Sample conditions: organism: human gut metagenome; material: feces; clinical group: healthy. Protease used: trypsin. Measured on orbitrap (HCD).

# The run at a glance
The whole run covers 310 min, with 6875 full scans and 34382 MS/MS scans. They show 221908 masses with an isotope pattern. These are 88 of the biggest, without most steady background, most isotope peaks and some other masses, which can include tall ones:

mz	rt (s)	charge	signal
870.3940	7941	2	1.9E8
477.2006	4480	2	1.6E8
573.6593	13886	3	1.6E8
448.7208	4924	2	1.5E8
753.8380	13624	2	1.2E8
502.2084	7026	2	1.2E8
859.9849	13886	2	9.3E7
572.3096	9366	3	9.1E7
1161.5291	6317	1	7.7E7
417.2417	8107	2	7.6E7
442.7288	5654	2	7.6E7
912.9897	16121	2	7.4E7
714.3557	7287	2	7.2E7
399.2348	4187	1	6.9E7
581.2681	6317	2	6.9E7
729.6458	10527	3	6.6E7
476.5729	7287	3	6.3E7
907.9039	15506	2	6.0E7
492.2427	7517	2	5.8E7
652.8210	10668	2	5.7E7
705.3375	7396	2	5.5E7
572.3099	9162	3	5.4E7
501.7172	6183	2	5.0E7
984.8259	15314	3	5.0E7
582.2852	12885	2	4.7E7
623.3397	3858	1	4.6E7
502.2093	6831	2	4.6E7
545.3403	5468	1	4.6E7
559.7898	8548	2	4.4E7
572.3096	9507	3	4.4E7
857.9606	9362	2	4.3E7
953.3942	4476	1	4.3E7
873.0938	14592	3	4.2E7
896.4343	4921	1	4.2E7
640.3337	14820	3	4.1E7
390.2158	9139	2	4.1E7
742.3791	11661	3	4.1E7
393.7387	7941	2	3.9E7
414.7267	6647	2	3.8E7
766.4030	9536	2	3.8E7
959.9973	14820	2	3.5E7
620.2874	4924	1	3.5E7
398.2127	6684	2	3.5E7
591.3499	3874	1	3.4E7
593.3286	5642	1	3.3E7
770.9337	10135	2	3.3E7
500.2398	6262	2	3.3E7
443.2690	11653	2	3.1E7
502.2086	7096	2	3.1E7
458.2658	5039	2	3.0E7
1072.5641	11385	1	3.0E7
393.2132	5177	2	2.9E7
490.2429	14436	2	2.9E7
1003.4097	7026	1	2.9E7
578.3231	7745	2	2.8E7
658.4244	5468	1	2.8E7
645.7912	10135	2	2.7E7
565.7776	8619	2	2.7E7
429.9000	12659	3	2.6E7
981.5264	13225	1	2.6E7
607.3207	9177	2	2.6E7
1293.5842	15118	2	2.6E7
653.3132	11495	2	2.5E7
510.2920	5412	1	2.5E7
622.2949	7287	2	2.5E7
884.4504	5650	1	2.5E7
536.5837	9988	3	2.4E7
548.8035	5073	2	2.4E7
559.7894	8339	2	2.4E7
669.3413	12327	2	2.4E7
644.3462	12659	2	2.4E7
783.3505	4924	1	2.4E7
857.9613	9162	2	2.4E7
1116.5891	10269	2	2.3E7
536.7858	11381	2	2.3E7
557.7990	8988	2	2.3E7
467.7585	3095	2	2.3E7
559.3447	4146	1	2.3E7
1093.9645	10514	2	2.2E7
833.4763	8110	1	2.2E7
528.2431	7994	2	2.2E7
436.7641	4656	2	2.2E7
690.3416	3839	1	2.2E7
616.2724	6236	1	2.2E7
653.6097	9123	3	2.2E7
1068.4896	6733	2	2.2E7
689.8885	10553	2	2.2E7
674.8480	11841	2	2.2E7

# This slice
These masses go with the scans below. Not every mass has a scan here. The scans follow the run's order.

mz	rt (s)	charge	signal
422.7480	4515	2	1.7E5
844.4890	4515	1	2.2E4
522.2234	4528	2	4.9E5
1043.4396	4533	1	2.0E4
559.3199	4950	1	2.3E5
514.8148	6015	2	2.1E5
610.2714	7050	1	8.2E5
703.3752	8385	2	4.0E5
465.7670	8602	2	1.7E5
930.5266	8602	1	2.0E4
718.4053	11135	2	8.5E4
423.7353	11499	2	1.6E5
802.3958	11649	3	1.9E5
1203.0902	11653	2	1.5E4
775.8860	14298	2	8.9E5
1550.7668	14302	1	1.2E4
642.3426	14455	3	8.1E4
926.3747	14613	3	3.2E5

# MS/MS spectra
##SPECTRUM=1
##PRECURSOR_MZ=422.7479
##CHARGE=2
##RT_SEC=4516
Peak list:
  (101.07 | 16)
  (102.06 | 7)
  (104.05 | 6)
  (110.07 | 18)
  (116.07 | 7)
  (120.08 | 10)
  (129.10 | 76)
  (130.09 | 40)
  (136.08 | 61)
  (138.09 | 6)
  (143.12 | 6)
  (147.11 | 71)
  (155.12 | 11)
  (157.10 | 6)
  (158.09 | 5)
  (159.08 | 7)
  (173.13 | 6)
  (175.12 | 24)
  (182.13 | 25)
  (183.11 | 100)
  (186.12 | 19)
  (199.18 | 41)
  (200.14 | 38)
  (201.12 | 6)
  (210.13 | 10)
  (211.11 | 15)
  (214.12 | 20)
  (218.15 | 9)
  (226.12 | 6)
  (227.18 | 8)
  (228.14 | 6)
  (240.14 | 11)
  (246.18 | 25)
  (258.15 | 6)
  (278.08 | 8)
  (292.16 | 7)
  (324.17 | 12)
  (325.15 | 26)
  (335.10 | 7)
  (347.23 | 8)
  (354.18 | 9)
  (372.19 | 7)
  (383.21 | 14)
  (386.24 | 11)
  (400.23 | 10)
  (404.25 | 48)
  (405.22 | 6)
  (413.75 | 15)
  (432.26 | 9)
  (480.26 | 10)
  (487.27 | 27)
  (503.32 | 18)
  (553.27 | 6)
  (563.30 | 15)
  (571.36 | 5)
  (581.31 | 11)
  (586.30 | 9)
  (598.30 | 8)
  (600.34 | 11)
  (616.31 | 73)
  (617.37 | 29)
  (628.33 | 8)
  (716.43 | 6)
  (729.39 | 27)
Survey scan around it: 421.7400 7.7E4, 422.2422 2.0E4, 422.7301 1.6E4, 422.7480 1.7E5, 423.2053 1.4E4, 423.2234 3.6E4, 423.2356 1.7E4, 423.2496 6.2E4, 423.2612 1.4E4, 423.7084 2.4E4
Peak annotations: 129.10 -> y1-H2O, 147.11 -> y1, 404.25 -> y4, 130.09 -> y1-NH3, 200.14 -> a2, 325.15 -> b3-NH3, 246.18 -> y2, 503.32 -> y5, 101.07 -> a1, 413.75 -> precursor-H2O++, 211.11 -> b2-NH3, 324.17 -> b3-H2O, 240.14 -> internal-VGT-H2O, 581.31 -> b6-H2O, 600.34 -> y6-NH3, 386.24 -> y4-H2O, 210.13 -> b2-H2O, 480.26 -> b5-H2O, 347.23 -> y3, 372.19 -> internal-NVGT, 258.15 -> internal-VGT, 716.43 -> y7, 228.14 -> b2
Likeliest peptide: QVNVGTVK (99%)

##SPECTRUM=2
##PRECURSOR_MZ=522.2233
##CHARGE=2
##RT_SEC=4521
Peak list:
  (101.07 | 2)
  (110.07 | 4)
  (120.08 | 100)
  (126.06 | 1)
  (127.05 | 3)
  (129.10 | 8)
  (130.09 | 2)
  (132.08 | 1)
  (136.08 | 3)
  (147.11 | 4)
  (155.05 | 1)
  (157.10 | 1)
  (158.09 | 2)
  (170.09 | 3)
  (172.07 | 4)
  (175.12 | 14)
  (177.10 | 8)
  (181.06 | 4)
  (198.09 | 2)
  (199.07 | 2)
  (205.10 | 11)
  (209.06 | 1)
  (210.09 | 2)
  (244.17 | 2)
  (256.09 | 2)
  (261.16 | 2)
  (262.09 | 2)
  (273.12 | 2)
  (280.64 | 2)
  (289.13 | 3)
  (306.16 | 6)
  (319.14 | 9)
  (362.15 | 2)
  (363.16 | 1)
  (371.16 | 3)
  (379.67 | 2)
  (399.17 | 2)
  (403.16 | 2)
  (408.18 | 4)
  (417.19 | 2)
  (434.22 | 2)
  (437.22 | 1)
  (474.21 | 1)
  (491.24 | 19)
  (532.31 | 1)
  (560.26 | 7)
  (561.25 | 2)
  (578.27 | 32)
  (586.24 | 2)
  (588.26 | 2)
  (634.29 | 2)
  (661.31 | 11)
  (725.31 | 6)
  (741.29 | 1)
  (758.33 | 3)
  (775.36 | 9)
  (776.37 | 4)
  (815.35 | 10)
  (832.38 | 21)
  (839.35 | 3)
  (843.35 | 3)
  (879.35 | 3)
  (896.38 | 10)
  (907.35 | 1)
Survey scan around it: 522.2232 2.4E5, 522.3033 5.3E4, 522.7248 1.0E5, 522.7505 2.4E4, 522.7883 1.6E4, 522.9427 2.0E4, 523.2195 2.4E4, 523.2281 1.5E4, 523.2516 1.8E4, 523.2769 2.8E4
Peak annotations: 120.08 -> imm. F, 578.27 -> y5, 832.38 -> y8-CH4SO, 491.24 -> y4, 175.12 -> y1, 205.10 -> b2, 661.31 -> y6-CH4SO, 896.38 -> y8, 319.14 -> b3, 775.36 -> y7-CH4SO, 177.10 -> a2, 560.26 -> y5-H2O, 725.31 -> y6, 306.16 -> y2, 172.07 -> internal-GN, 879.35 -> y8-NH3, 289.13 -> y2-NH3, 839.35 -> y7, 273.12 -> internal-SGQ, 434.22 -> y3, 262.09 -> internal-NM(ox), 280.64 -> y5-H2O++, 158.09 -> y1-NH3, 101.07 -> imm. Q, 561.25 -> y5-NH3, 417.19 -> y3-NH3, 474.21 -> y4-NH3, 363.16 -> y6++
Likeliest peptide: FGNM(ox)SGQMR (99%)

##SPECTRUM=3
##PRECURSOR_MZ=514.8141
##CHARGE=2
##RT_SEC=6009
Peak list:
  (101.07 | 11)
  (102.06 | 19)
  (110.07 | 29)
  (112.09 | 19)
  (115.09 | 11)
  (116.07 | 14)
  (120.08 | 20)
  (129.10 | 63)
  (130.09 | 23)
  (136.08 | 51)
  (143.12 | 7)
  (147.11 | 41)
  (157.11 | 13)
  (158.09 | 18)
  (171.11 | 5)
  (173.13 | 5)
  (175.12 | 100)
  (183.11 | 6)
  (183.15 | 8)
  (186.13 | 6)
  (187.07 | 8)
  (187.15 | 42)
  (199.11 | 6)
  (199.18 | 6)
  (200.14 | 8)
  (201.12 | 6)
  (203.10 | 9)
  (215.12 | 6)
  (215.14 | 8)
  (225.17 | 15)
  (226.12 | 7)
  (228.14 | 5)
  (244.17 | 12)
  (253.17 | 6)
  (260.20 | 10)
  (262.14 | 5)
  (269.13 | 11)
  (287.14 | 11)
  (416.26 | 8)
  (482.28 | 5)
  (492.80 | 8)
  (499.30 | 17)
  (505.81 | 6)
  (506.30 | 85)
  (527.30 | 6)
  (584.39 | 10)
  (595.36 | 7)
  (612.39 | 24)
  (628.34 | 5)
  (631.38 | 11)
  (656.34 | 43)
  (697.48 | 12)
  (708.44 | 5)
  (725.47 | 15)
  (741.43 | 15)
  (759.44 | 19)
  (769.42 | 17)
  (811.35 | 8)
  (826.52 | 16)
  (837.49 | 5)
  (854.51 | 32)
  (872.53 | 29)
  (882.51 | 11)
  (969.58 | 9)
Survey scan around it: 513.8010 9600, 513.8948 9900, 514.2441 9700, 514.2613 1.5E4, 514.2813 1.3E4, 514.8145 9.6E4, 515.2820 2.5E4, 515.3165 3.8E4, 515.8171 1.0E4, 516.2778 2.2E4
Peak annotations: 175.12 -> y1, 506.30 -> precursor-NH3++, 854.51 -> b7, 872.53 -> y7, 612.39 -> b5, 112.09 -> imm. R-NH3, 759.44 -> y6, 102.06 -> imm. E, 158.09 -> y1-NH3, 499.30 -> b4, 826.52 -> a7, 725.47 -> b6, 741.43 -> y6-H2O, 157.11 -> y1-H2O, 697.48 -> a6, 631.38 -> y5, 287.14 -> y2-NH3, 101.07 -> imm. Q, 584.39 -> a5, 595.36 -> b5-NH3, 253.17 -> b2-NH3, 505.81 -> precursor-H2O++, 482.28 -> b4-NH3, 708.44 -> b6-NH3, 837.49 -> b7-NH3
Likeliest peptide: RLQTIIER (99%)

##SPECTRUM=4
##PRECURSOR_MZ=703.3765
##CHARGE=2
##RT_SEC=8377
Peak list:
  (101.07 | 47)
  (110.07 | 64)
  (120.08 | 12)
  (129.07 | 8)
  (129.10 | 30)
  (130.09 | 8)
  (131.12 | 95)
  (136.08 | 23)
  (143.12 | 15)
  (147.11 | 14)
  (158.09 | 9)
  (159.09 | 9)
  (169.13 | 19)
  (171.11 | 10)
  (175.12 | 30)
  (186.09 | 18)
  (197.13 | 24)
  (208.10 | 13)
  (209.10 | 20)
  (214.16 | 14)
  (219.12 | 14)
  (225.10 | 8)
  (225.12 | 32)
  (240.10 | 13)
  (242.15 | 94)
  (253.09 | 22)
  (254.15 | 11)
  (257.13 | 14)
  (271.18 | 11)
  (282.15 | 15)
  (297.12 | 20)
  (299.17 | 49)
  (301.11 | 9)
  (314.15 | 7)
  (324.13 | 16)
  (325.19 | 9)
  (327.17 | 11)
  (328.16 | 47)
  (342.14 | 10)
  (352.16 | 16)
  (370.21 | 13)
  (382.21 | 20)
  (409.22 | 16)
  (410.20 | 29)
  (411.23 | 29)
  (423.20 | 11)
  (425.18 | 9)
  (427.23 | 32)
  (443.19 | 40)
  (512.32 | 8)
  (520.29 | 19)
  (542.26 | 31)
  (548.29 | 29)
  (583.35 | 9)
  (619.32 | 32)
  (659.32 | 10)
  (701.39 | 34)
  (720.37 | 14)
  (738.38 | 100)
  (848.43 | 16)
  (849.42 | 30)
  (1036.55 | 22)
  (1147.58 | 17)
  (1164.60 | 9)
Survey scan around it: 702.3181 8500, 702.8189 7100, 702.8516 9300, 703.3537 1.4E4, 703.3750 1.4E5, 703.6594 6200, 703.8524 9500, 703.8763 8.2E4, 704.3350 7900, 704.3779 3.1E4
Peak annotations: 738.38 -> y7, 242.15 -> b2, 110.07 -> imm. H, 299.17 -> internal-QGL, 328.16 -> y3, 101.07 -> imm. Q, 443.19 -> y4, 225.12 -> b2-NH3, 619.32 -> internal-PVVDHA, 427.23 -> b4, 542.26 -> y5, 849.42 -> y8-NH3, 411.23 -> internal-PVVD, 410.20 -> b4-NH3, 548.29 -> internal-PVVDH, 197.13 -> internal-PV, 1036.55 -> y10, 253.09 -> internal-DH, 209.10 -> internal-HA, 169.13 -> internal-PV-CO, 186.09 -> internal-QG, 1147.58 -> y11-NH3, 324.13 -> internal-DHA, 352.16 -> internal-VDH, 409.22 -> b4-H2O, 848.43 -> y8-H2O, 143.12 -> internal-GL-CO, 214.16 -> a2, 257.13 -> internal-QQ, 720.37 -> y7-H2O, 370.21 -> b3, 423.20 -> internal-VDHA, 171.11 -> internal-GL, 325.19 -> internal-QPV, 425.18 -> y4-H2O, 1164.60 -> y11, 158.09 -> internal-QG-CO, 225.10 -> internal-DH-CO, 314.15 -> internal-QQG
Likeliest peptide: LQQGLQPVVDHAT (99%)

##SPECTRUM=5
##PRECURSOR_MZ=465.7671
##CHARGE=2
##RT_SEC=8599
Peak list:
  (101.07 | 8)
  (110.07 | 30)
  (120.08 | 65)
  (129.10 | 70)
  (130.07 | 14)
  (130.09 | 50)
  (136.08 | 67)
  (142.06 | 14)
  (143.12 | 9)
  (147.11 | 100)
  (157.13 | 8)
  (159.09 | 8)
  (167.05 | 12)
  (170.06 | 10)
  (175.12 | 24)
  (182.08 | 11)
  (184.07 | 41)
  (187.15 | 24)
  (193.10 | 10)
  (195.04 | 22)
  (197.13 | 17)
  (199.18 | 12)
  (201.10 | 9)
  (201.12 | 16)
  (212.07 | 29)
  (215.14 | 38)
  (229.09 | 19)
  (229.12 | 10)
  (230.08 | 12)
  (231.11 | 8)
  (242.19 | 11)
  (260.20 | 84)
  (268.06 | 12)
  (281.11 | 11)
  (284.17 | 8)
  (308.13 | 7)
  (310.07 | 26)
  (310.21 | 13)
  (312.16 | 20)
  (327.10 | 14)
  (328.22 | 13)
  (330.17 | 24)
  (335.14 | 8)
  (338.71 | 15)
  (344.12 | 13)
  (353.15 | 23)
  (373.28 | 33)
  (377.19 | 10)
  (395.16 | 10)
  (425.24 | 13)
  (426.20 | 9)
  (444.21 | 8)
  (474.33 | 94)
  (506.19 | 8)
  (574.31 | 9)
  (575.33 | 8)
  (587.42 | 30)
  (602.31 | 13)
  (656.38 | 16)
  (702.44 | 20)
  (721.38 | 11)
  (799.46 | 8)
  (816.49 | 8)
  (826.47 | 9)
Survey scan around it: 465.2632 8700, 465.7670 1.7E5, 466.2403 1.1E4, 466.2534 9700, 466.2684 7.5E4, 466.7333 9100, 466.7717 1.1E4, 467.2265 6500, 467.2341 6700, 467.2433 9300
Peak annotations: 147.11 -> y1, 474.33 -> y4, 260.20 -> y2, 129.10 -> y1-H2O, 130.09 -> y1-NH3, 373.28 -> y3, 587.42 -> y5, 212.07 -> b2-NH3, 330.17 -> internal-DIT, 702.44 -> y6, 312.16 -> internal-DIT-H2O, 229.09 -> b2, 327.10 -> b3-NH3, 310.21 -> internal-ITL-H2O, 344.12 -> b3, 328.22 -> internal-ITL, 242.19 -> y2-H2O, 201.10 -> a2, 816.49 -> y7, 799.46 -> y7-NH3, 444.21 -> internal-NDIT
Likeliest peptide: NNDITLLK (99%)

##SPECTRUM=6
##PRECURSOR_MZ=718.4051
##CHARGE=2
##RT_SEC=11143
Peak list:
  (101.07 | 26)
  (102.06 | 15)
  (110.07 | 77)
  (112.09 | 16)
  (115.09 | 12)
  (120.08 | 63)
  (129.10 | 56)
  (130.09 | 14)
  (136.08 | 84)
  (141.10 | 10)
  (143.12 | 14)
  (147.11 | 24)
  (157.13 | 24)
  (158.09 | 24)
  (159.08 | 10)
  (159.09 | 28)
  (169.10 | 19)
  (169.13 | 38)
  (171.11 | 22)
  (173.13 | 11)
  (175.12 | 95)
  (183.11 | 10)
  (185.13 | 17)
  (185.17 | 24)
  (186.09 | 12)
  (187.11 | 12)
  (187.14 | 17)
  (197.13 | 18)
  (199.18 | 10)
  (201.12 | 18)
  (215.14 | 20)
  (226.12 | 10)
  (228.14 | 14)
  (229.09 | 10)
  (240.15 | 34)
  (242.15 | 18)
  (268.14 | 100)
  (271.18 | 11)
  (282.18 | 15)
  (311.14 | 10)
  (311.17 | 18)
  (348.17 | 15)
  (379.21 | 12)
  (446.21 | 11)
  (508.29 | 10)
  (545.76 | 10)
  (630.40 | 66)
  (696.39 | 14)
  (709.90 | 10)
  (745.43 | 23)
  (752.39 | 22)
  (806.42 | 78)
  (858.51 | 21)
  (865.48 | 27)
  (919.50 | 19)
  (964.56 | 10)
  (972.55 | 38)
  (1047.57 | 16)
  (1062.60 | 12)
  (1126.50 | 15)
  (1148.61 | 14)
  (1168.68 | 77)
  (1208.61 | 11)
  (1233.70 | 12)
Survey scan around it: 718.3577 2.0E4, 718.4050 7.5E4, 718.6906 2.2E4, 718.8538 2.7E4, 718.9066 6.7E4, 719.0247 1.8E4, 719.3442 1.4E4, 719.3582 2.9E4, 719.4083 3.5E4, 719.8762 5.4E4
Peak annotations: 268.14 -> b2, 175.12 -> y1, 806.42 -> b7, 1168.68 -> y10, 630.40 -> y5, 972.55 -> y8, 240.15 -> a2, 101.07 -> imm. Q, 158.09 -> y1-NH3, 745.43 -> y6, 858.51 -> y7, 919.50 -> b8, 311.17 -> internal-PVN, 112.09 -> imm. R-NH3, 1047.57 -> b9, 348.17 -> b3-NH3, 1148.61 -> b10, 271.18 -> y2-NH3
Likeliest peptide: (pyro)-QRPVNLDLQTIR (99%)

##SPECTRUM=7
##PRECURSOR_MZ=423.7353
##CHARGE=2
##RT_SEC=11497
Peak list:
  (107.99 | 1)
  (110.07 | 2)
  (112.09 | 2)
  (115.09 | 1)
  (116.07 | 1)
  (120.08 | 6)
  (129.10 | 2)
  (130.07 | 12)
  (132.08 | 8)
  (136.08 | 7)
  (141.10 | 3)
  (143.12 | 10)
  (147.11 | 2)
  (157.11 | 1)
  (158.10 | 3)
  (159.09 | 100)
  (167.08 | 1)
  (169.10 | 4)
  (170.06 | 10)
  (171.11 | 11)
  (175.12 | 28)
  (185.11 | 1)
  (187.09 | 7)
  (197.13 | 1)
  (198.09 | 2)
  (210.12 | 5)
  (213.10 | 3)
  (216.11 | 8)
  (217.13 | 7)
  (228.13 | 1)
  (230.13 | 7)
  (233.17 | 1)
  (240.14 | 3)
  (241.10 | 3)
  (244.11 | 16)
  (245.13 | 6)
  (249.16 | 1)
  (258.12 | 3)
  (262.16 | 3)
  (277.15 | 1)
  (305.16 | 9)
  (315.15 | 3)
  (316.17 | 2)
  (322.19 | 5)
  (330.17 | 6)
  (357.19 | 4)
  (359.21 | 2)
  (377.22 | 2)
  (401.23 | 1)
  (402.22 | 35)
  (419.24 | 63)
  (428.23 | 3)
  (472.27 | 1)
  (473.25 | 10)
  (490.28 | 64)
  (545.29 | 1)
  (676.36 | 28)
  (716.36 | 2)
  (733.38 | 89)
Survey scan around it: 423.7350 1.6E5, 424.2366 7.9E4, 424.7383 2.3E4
Peak annotations: 159.09 -> imm. W, 733.38 -> y6, 490.28 -> y4, 419.24 -> y3, 402.22 -> y3-NH3, 175.12 -> y1, 676.36 -> y5, 244.11 -> internal-GW, 171.11 -> b2, 473.25 -> y4-NH3, 143.12 -> a2, 305.16 -> y2-NH3, 216.11 -> internal-GW-CO, 217.13 -> internal-PF-CO, 230.13 -> internal-WA-CO, 330.17 -> y5-NH3++, 245.13 -> internal-PF, 120.08 -> imm. F, 322.19 -> y2, 357.19 -> b3, 169.10 -> internal-AP, 258.12 -> internal-WA, 141.10 -> internal-AP-CO, 315.15 -> internal-GWA, 428.23 -> b4, 112.09 -> imm. R-NH3, 716.36 -> y6-NH3, 401.23 -> y3-H2O, 157.11 -> y1-H2O
Likeliest peptide: LGWAPFR (99%)

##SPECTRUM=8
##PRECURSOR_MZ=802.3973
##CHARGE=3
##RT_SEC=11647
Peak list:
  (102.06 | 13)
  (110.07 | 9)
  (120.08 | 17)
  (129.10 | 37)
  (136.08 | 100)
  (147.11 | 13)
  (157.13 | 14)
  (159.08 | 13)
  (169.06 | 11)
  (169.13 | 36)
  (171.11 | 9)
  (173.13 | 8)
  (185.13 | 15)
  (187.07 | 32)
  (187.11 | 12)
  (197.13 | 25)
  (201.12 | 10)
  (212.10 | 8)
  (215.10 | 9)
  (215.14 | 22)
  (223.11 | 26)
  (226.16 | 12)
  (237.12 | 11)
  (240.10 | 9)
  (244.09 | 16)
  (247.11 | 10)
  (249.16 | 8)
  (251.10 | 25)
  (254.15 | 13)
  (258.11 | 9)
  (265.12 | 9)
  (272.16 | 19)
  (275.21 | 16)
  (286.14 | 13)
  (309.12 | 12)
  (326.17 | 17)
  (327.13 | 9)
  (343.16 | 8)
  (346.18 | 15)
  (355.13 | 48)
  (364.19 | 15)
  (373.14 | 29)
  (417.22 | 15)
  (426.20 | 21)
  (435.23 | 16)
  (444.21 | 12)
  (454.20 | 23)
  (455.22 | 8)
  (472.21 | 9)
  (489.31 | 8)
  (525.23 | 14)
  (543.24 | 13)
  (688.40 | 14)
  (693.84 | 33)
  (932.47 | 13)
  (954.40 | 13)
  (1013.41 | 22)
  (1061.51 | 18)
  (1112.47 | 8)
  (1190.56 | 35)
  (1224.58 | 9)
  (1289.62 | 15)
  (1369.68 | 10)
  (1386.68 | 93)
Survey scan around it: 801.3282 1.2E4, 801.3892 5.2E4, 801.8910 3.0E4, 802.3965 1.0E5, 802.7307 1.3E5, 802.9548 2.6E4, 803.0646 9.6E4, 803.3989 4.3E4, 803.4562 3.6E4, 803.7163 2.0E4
Peak annotations: 136.08 -> imm. Y, 1386.68 -> y12, 355.13 -> b4-H2O, 129.10 -> y1-H2O, 169.13 -> internal-PV-CO, 1190.56 -> y10, 693.84 -> y12++, 187.07 -> b2, 373.14 -> b4, 223.11 -> internal-SY-CO, 251.10 -> internal-SY, 197.13 -> internal-PV, 454.20 -> b5-H2O, 272.16 -> internal-AIS, 1061.51 -> y9, 326.17 -> internal-PVE, 275.21 -> y2, 244.09 -> internal-QD, 435.23 -> internal-AISY, 1289.62 -> y11, 185.13 -> internal-AI, 346.18 -> internal-ISY-H2O, 364.19 -> internal-ISY, 525.23 -> b6-H2O, 688.40 -> y6, 157.13 -> internal-AI-CO, 102.06 -> a1, 159.08 -> a2, 286.14 -> internal-ADV, 543.24 -> b6, 147.11 -> y1, 932.47 -> y8, 254.15 -> internal-AIS-H2O, 444.21 -> a5, 187.11 -> internal-DV-CO, 169.06 -> b2-H2O, 201.12 -> internal-IS, 215.10 -> internal-DV, 240.10 -> b3-H2O, 258.11 -> b3, 472.21 -> b5, 171.11 -> internal-VA, 173.13 -> internal-IS-CO, 455.22 -> internal-PVEE, 343.16 -> internal-QDV, 489.31 -> y4
Likeliest peptide: EGADVAISYLPVEEEDAQDVKK (99%)

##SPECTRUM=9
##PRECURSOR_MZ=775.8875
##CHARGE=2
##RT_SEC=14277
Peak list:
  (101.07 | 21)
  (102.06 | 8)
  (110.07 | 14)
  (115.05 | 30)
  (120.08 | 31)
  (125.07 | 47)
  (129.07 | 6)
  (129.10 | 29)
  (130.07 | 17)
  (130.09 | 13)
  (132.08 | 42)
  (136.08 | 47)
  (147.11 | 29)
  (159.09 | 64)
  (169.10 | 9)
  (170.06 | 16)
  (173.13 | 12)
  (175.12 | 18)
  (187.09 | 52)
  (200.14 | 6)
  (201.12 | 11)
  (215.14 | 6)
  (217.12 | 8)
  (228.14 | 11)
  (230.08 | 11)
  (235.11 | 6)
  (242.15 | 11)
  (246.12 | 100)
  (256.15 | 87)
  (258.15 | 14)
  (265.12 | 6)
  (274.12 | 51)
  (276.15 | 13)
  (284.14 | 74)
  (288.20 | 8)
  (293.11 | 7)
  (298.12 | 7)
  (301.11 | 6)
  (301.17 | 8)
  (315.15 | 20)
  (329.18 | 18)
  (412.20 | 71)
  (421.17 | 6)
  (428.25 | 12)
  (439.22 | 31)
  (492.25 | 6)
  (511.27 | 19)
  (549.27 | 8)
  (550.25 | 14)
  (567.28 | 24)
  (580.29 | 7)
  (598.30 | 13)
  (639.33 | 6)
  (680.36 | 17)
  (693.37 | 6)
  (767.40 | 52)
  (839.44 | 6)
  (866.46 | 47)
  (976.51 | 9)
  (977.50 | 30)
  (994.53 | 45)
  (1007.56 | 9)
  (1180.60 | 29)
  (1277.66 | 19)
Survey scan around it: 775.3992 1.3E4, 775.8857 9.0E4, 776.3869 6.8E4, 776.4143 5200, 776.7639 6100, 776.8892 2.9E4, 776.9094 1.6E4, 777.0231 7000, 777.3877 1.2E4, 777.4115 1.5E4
Peak annotations: 246.12 -> a2, 256.15 -> internal-WP-CO, 284.14 -> internal-WP, 412.20 -> internal-PWQ, 159.09 -> imm. W, 767.40 -> y6, 274.12 -> b2, 866.46 -> y7, 136.08 -> imm. Y, 994.53 -> y8, 439.22 -> y3, 977.50 -> y8-NH3, 129.10 -> y1-H2O, 1180.60 -> y9, 147.11 -> y1, 567.28 -> y4, 101.07 -> imm. Q, 315.15 -> internal-WQ, 511.27 -> internal-PWQV, 1277.66 -> y10, 329.18 -> internal-SLQ, 680.36 -> y5, 258.15 -> y2-H2O, 550.25 -> y4-NH3, 598.30 -> internal-PWQVS, 276.15 -> y2, 130.09 -> y1-NH3, 173.13 -> internal-SL-CO, 428.25 -> internal-QVSL, 228.14 -> internal-QV, 201.12 -> internal-SL, 242.15 -> internal-LQ, 976.51 -> y8-H2O, 102.06 -> imm. E, 549.27 -> y4-H2O, 293.11 -> internal-YE, 421.17 -> internal-QYE, 265.12 -> internal-YE-CO, 200.14 -> internal-QV-CO, 492.25 -> internal-SLQY, 639.33 -> y10++
Likeliest peptide: SWPWQVSLQYEK (99%)

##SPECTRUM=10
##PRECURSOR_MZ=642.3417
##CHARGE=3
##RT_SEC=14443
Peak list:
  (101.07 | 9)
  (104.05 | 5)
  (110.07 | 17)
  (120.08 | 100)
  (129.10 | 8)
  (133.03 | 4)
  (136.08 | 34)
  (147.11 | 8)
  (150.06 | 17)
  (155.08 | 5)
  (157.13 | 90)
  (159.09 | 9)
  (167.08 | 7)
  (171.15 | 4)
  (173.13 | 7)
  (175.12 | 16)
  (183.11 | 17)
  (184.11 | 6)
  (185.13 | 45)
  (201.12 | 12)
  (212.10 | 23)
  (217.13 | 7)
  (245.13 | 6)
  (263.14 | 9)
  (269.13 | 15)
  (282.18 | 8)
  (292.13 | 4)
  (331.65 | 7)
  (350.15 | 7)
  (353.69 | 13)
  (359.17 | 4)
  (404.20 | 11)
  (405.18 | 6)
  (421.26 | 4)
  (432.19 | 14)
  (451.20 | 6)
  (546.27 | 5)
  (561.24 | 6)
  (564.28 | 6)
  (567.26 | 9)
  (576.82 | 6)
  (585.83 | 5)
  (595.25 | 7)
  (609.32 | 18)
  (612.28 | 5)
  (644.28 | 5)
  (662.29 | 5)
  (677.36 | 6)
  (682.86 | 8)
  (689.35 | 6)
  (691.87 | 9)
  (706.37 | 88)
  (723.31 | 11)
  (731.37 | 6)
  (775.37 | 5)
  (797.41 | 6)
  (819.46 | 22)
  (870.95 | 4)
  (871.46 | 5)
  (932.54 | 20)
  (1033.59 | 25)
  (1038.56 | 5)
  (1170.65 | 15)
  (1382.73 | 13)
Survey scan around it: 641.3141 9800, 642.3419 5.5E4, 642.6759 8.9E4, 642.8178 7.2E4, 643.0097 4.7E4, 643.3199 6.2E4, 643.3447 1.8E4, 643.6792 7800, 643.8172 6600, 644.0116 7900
Peak annotations: 120.08 -> imm. F, 157.13 -> a2, 706.37 -> y6, 185.13 -> b2, 1033.59 -> y9, 212.10 -> internal-PN, 819.46 -> y7, 932.54 -> y8, 609.32 -> y5, 110.07 -> imm. H, 175.12 -> y1, 1170.65 -> y10, 1382.73 -> y12, 353.69 -> y6++, 691.87 -> y12++, 682.86 -> y12-H2O++, 217.13 -> internal-FP-CO, 350.15 -> internal-PDH, 451.20 -> internal-PDHT, 797.41 -> y14++, 576.82 -> y10-H2O++, 564.28 -> internal-PDHTL, 689.35 -> y6-NH3, 184.11 -> internal-PN-CO, 677.36 -> internal-PDHTLL, 561.24 -> internal-PNPDH, 245.13 -> internal-FP, 662.29 -> internal-PNPDHT, 871.46 -> y15++ M+1, 104.05 -> imm. M, 155.08 -> internal-PG, 585.83 -> y10++, 870.95 -> y15++, 421.26 -> y3, 359.17 -> internal-FPN
Likeliest peptide: AIFPNPDHTLLPGMFVR (99%)

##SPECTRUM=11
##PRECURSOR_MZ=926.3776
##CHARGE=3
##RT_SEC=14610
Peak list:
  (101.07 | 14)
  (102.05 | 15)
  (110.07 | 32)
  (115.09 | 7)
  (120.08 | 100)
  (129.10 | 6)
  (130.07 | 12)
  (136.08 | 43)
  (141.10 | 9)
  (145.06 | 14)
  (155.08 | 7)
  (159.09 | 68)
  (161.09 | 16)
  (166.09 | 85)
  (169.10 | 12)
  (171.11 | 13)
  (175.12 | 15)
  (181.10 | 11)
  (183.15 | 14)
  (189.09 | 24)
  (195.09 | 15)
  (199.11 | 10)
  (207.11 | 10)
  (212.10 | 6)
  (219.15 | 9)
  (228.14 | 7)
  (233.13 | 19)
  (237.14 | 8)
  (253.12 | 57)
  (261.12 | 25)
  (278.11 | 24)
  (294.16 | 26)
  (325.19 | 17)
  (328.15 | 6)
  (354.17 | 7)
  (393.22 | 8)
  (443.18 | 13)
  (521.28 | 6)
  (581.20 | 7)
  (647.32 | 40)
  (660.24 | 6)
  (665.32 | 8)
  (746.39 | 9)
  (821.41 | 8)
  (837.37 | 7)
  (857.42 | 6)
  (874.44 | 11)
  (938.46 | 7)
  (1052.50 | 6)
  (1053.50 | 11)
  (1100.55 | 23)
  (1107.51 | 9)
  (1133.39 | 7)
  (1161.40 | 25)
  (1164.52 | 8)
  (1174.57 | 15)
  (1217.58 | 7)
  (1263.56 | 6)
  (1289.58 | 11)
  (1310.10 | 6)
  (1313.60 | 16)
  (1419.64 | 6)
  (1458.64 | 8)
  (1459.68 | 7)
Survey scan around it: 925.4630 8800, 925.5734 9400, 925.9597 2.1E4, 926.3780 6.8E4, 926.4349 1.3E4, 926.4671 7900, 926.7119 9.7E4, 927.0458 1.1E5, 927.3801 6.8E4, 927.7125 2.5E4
Peak annotations: no assignments
Likeliest peptide: unknown

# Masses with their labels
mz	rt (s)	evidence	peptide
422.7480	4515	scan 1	QVNVGTVK
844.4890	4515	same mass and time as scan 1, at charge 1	QVNVGTVK
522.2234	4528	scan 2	FGNM(ox)SGQMR
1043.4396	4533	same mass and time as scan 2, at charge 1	FGNM(ox)SGQMR
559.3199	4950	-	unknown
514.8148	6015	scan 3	RLQTIIER
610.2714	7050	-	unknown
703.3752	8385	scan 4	LQQGLQPVVDHAT
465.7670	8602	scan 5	NNDITLLK
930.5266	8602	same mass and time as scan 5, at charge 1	NNDITLLK
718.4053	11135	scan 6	(pyro)-QRPVNLDLQTIR
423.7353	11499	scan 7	LGWAPFR
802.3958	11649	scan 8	EGADVAISYLPVEEEDAQDVKK
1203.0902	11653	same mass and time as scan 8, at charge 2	EGADVAISYLPVEEEDAQDVKK
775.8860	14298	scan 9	SWPWQVSLQYEK
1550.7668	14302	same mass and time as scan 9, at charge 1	SWPWQVSLQYEK
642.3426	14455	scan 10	AIFPNPDHTLLPGMFVR
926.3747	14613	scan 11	unknown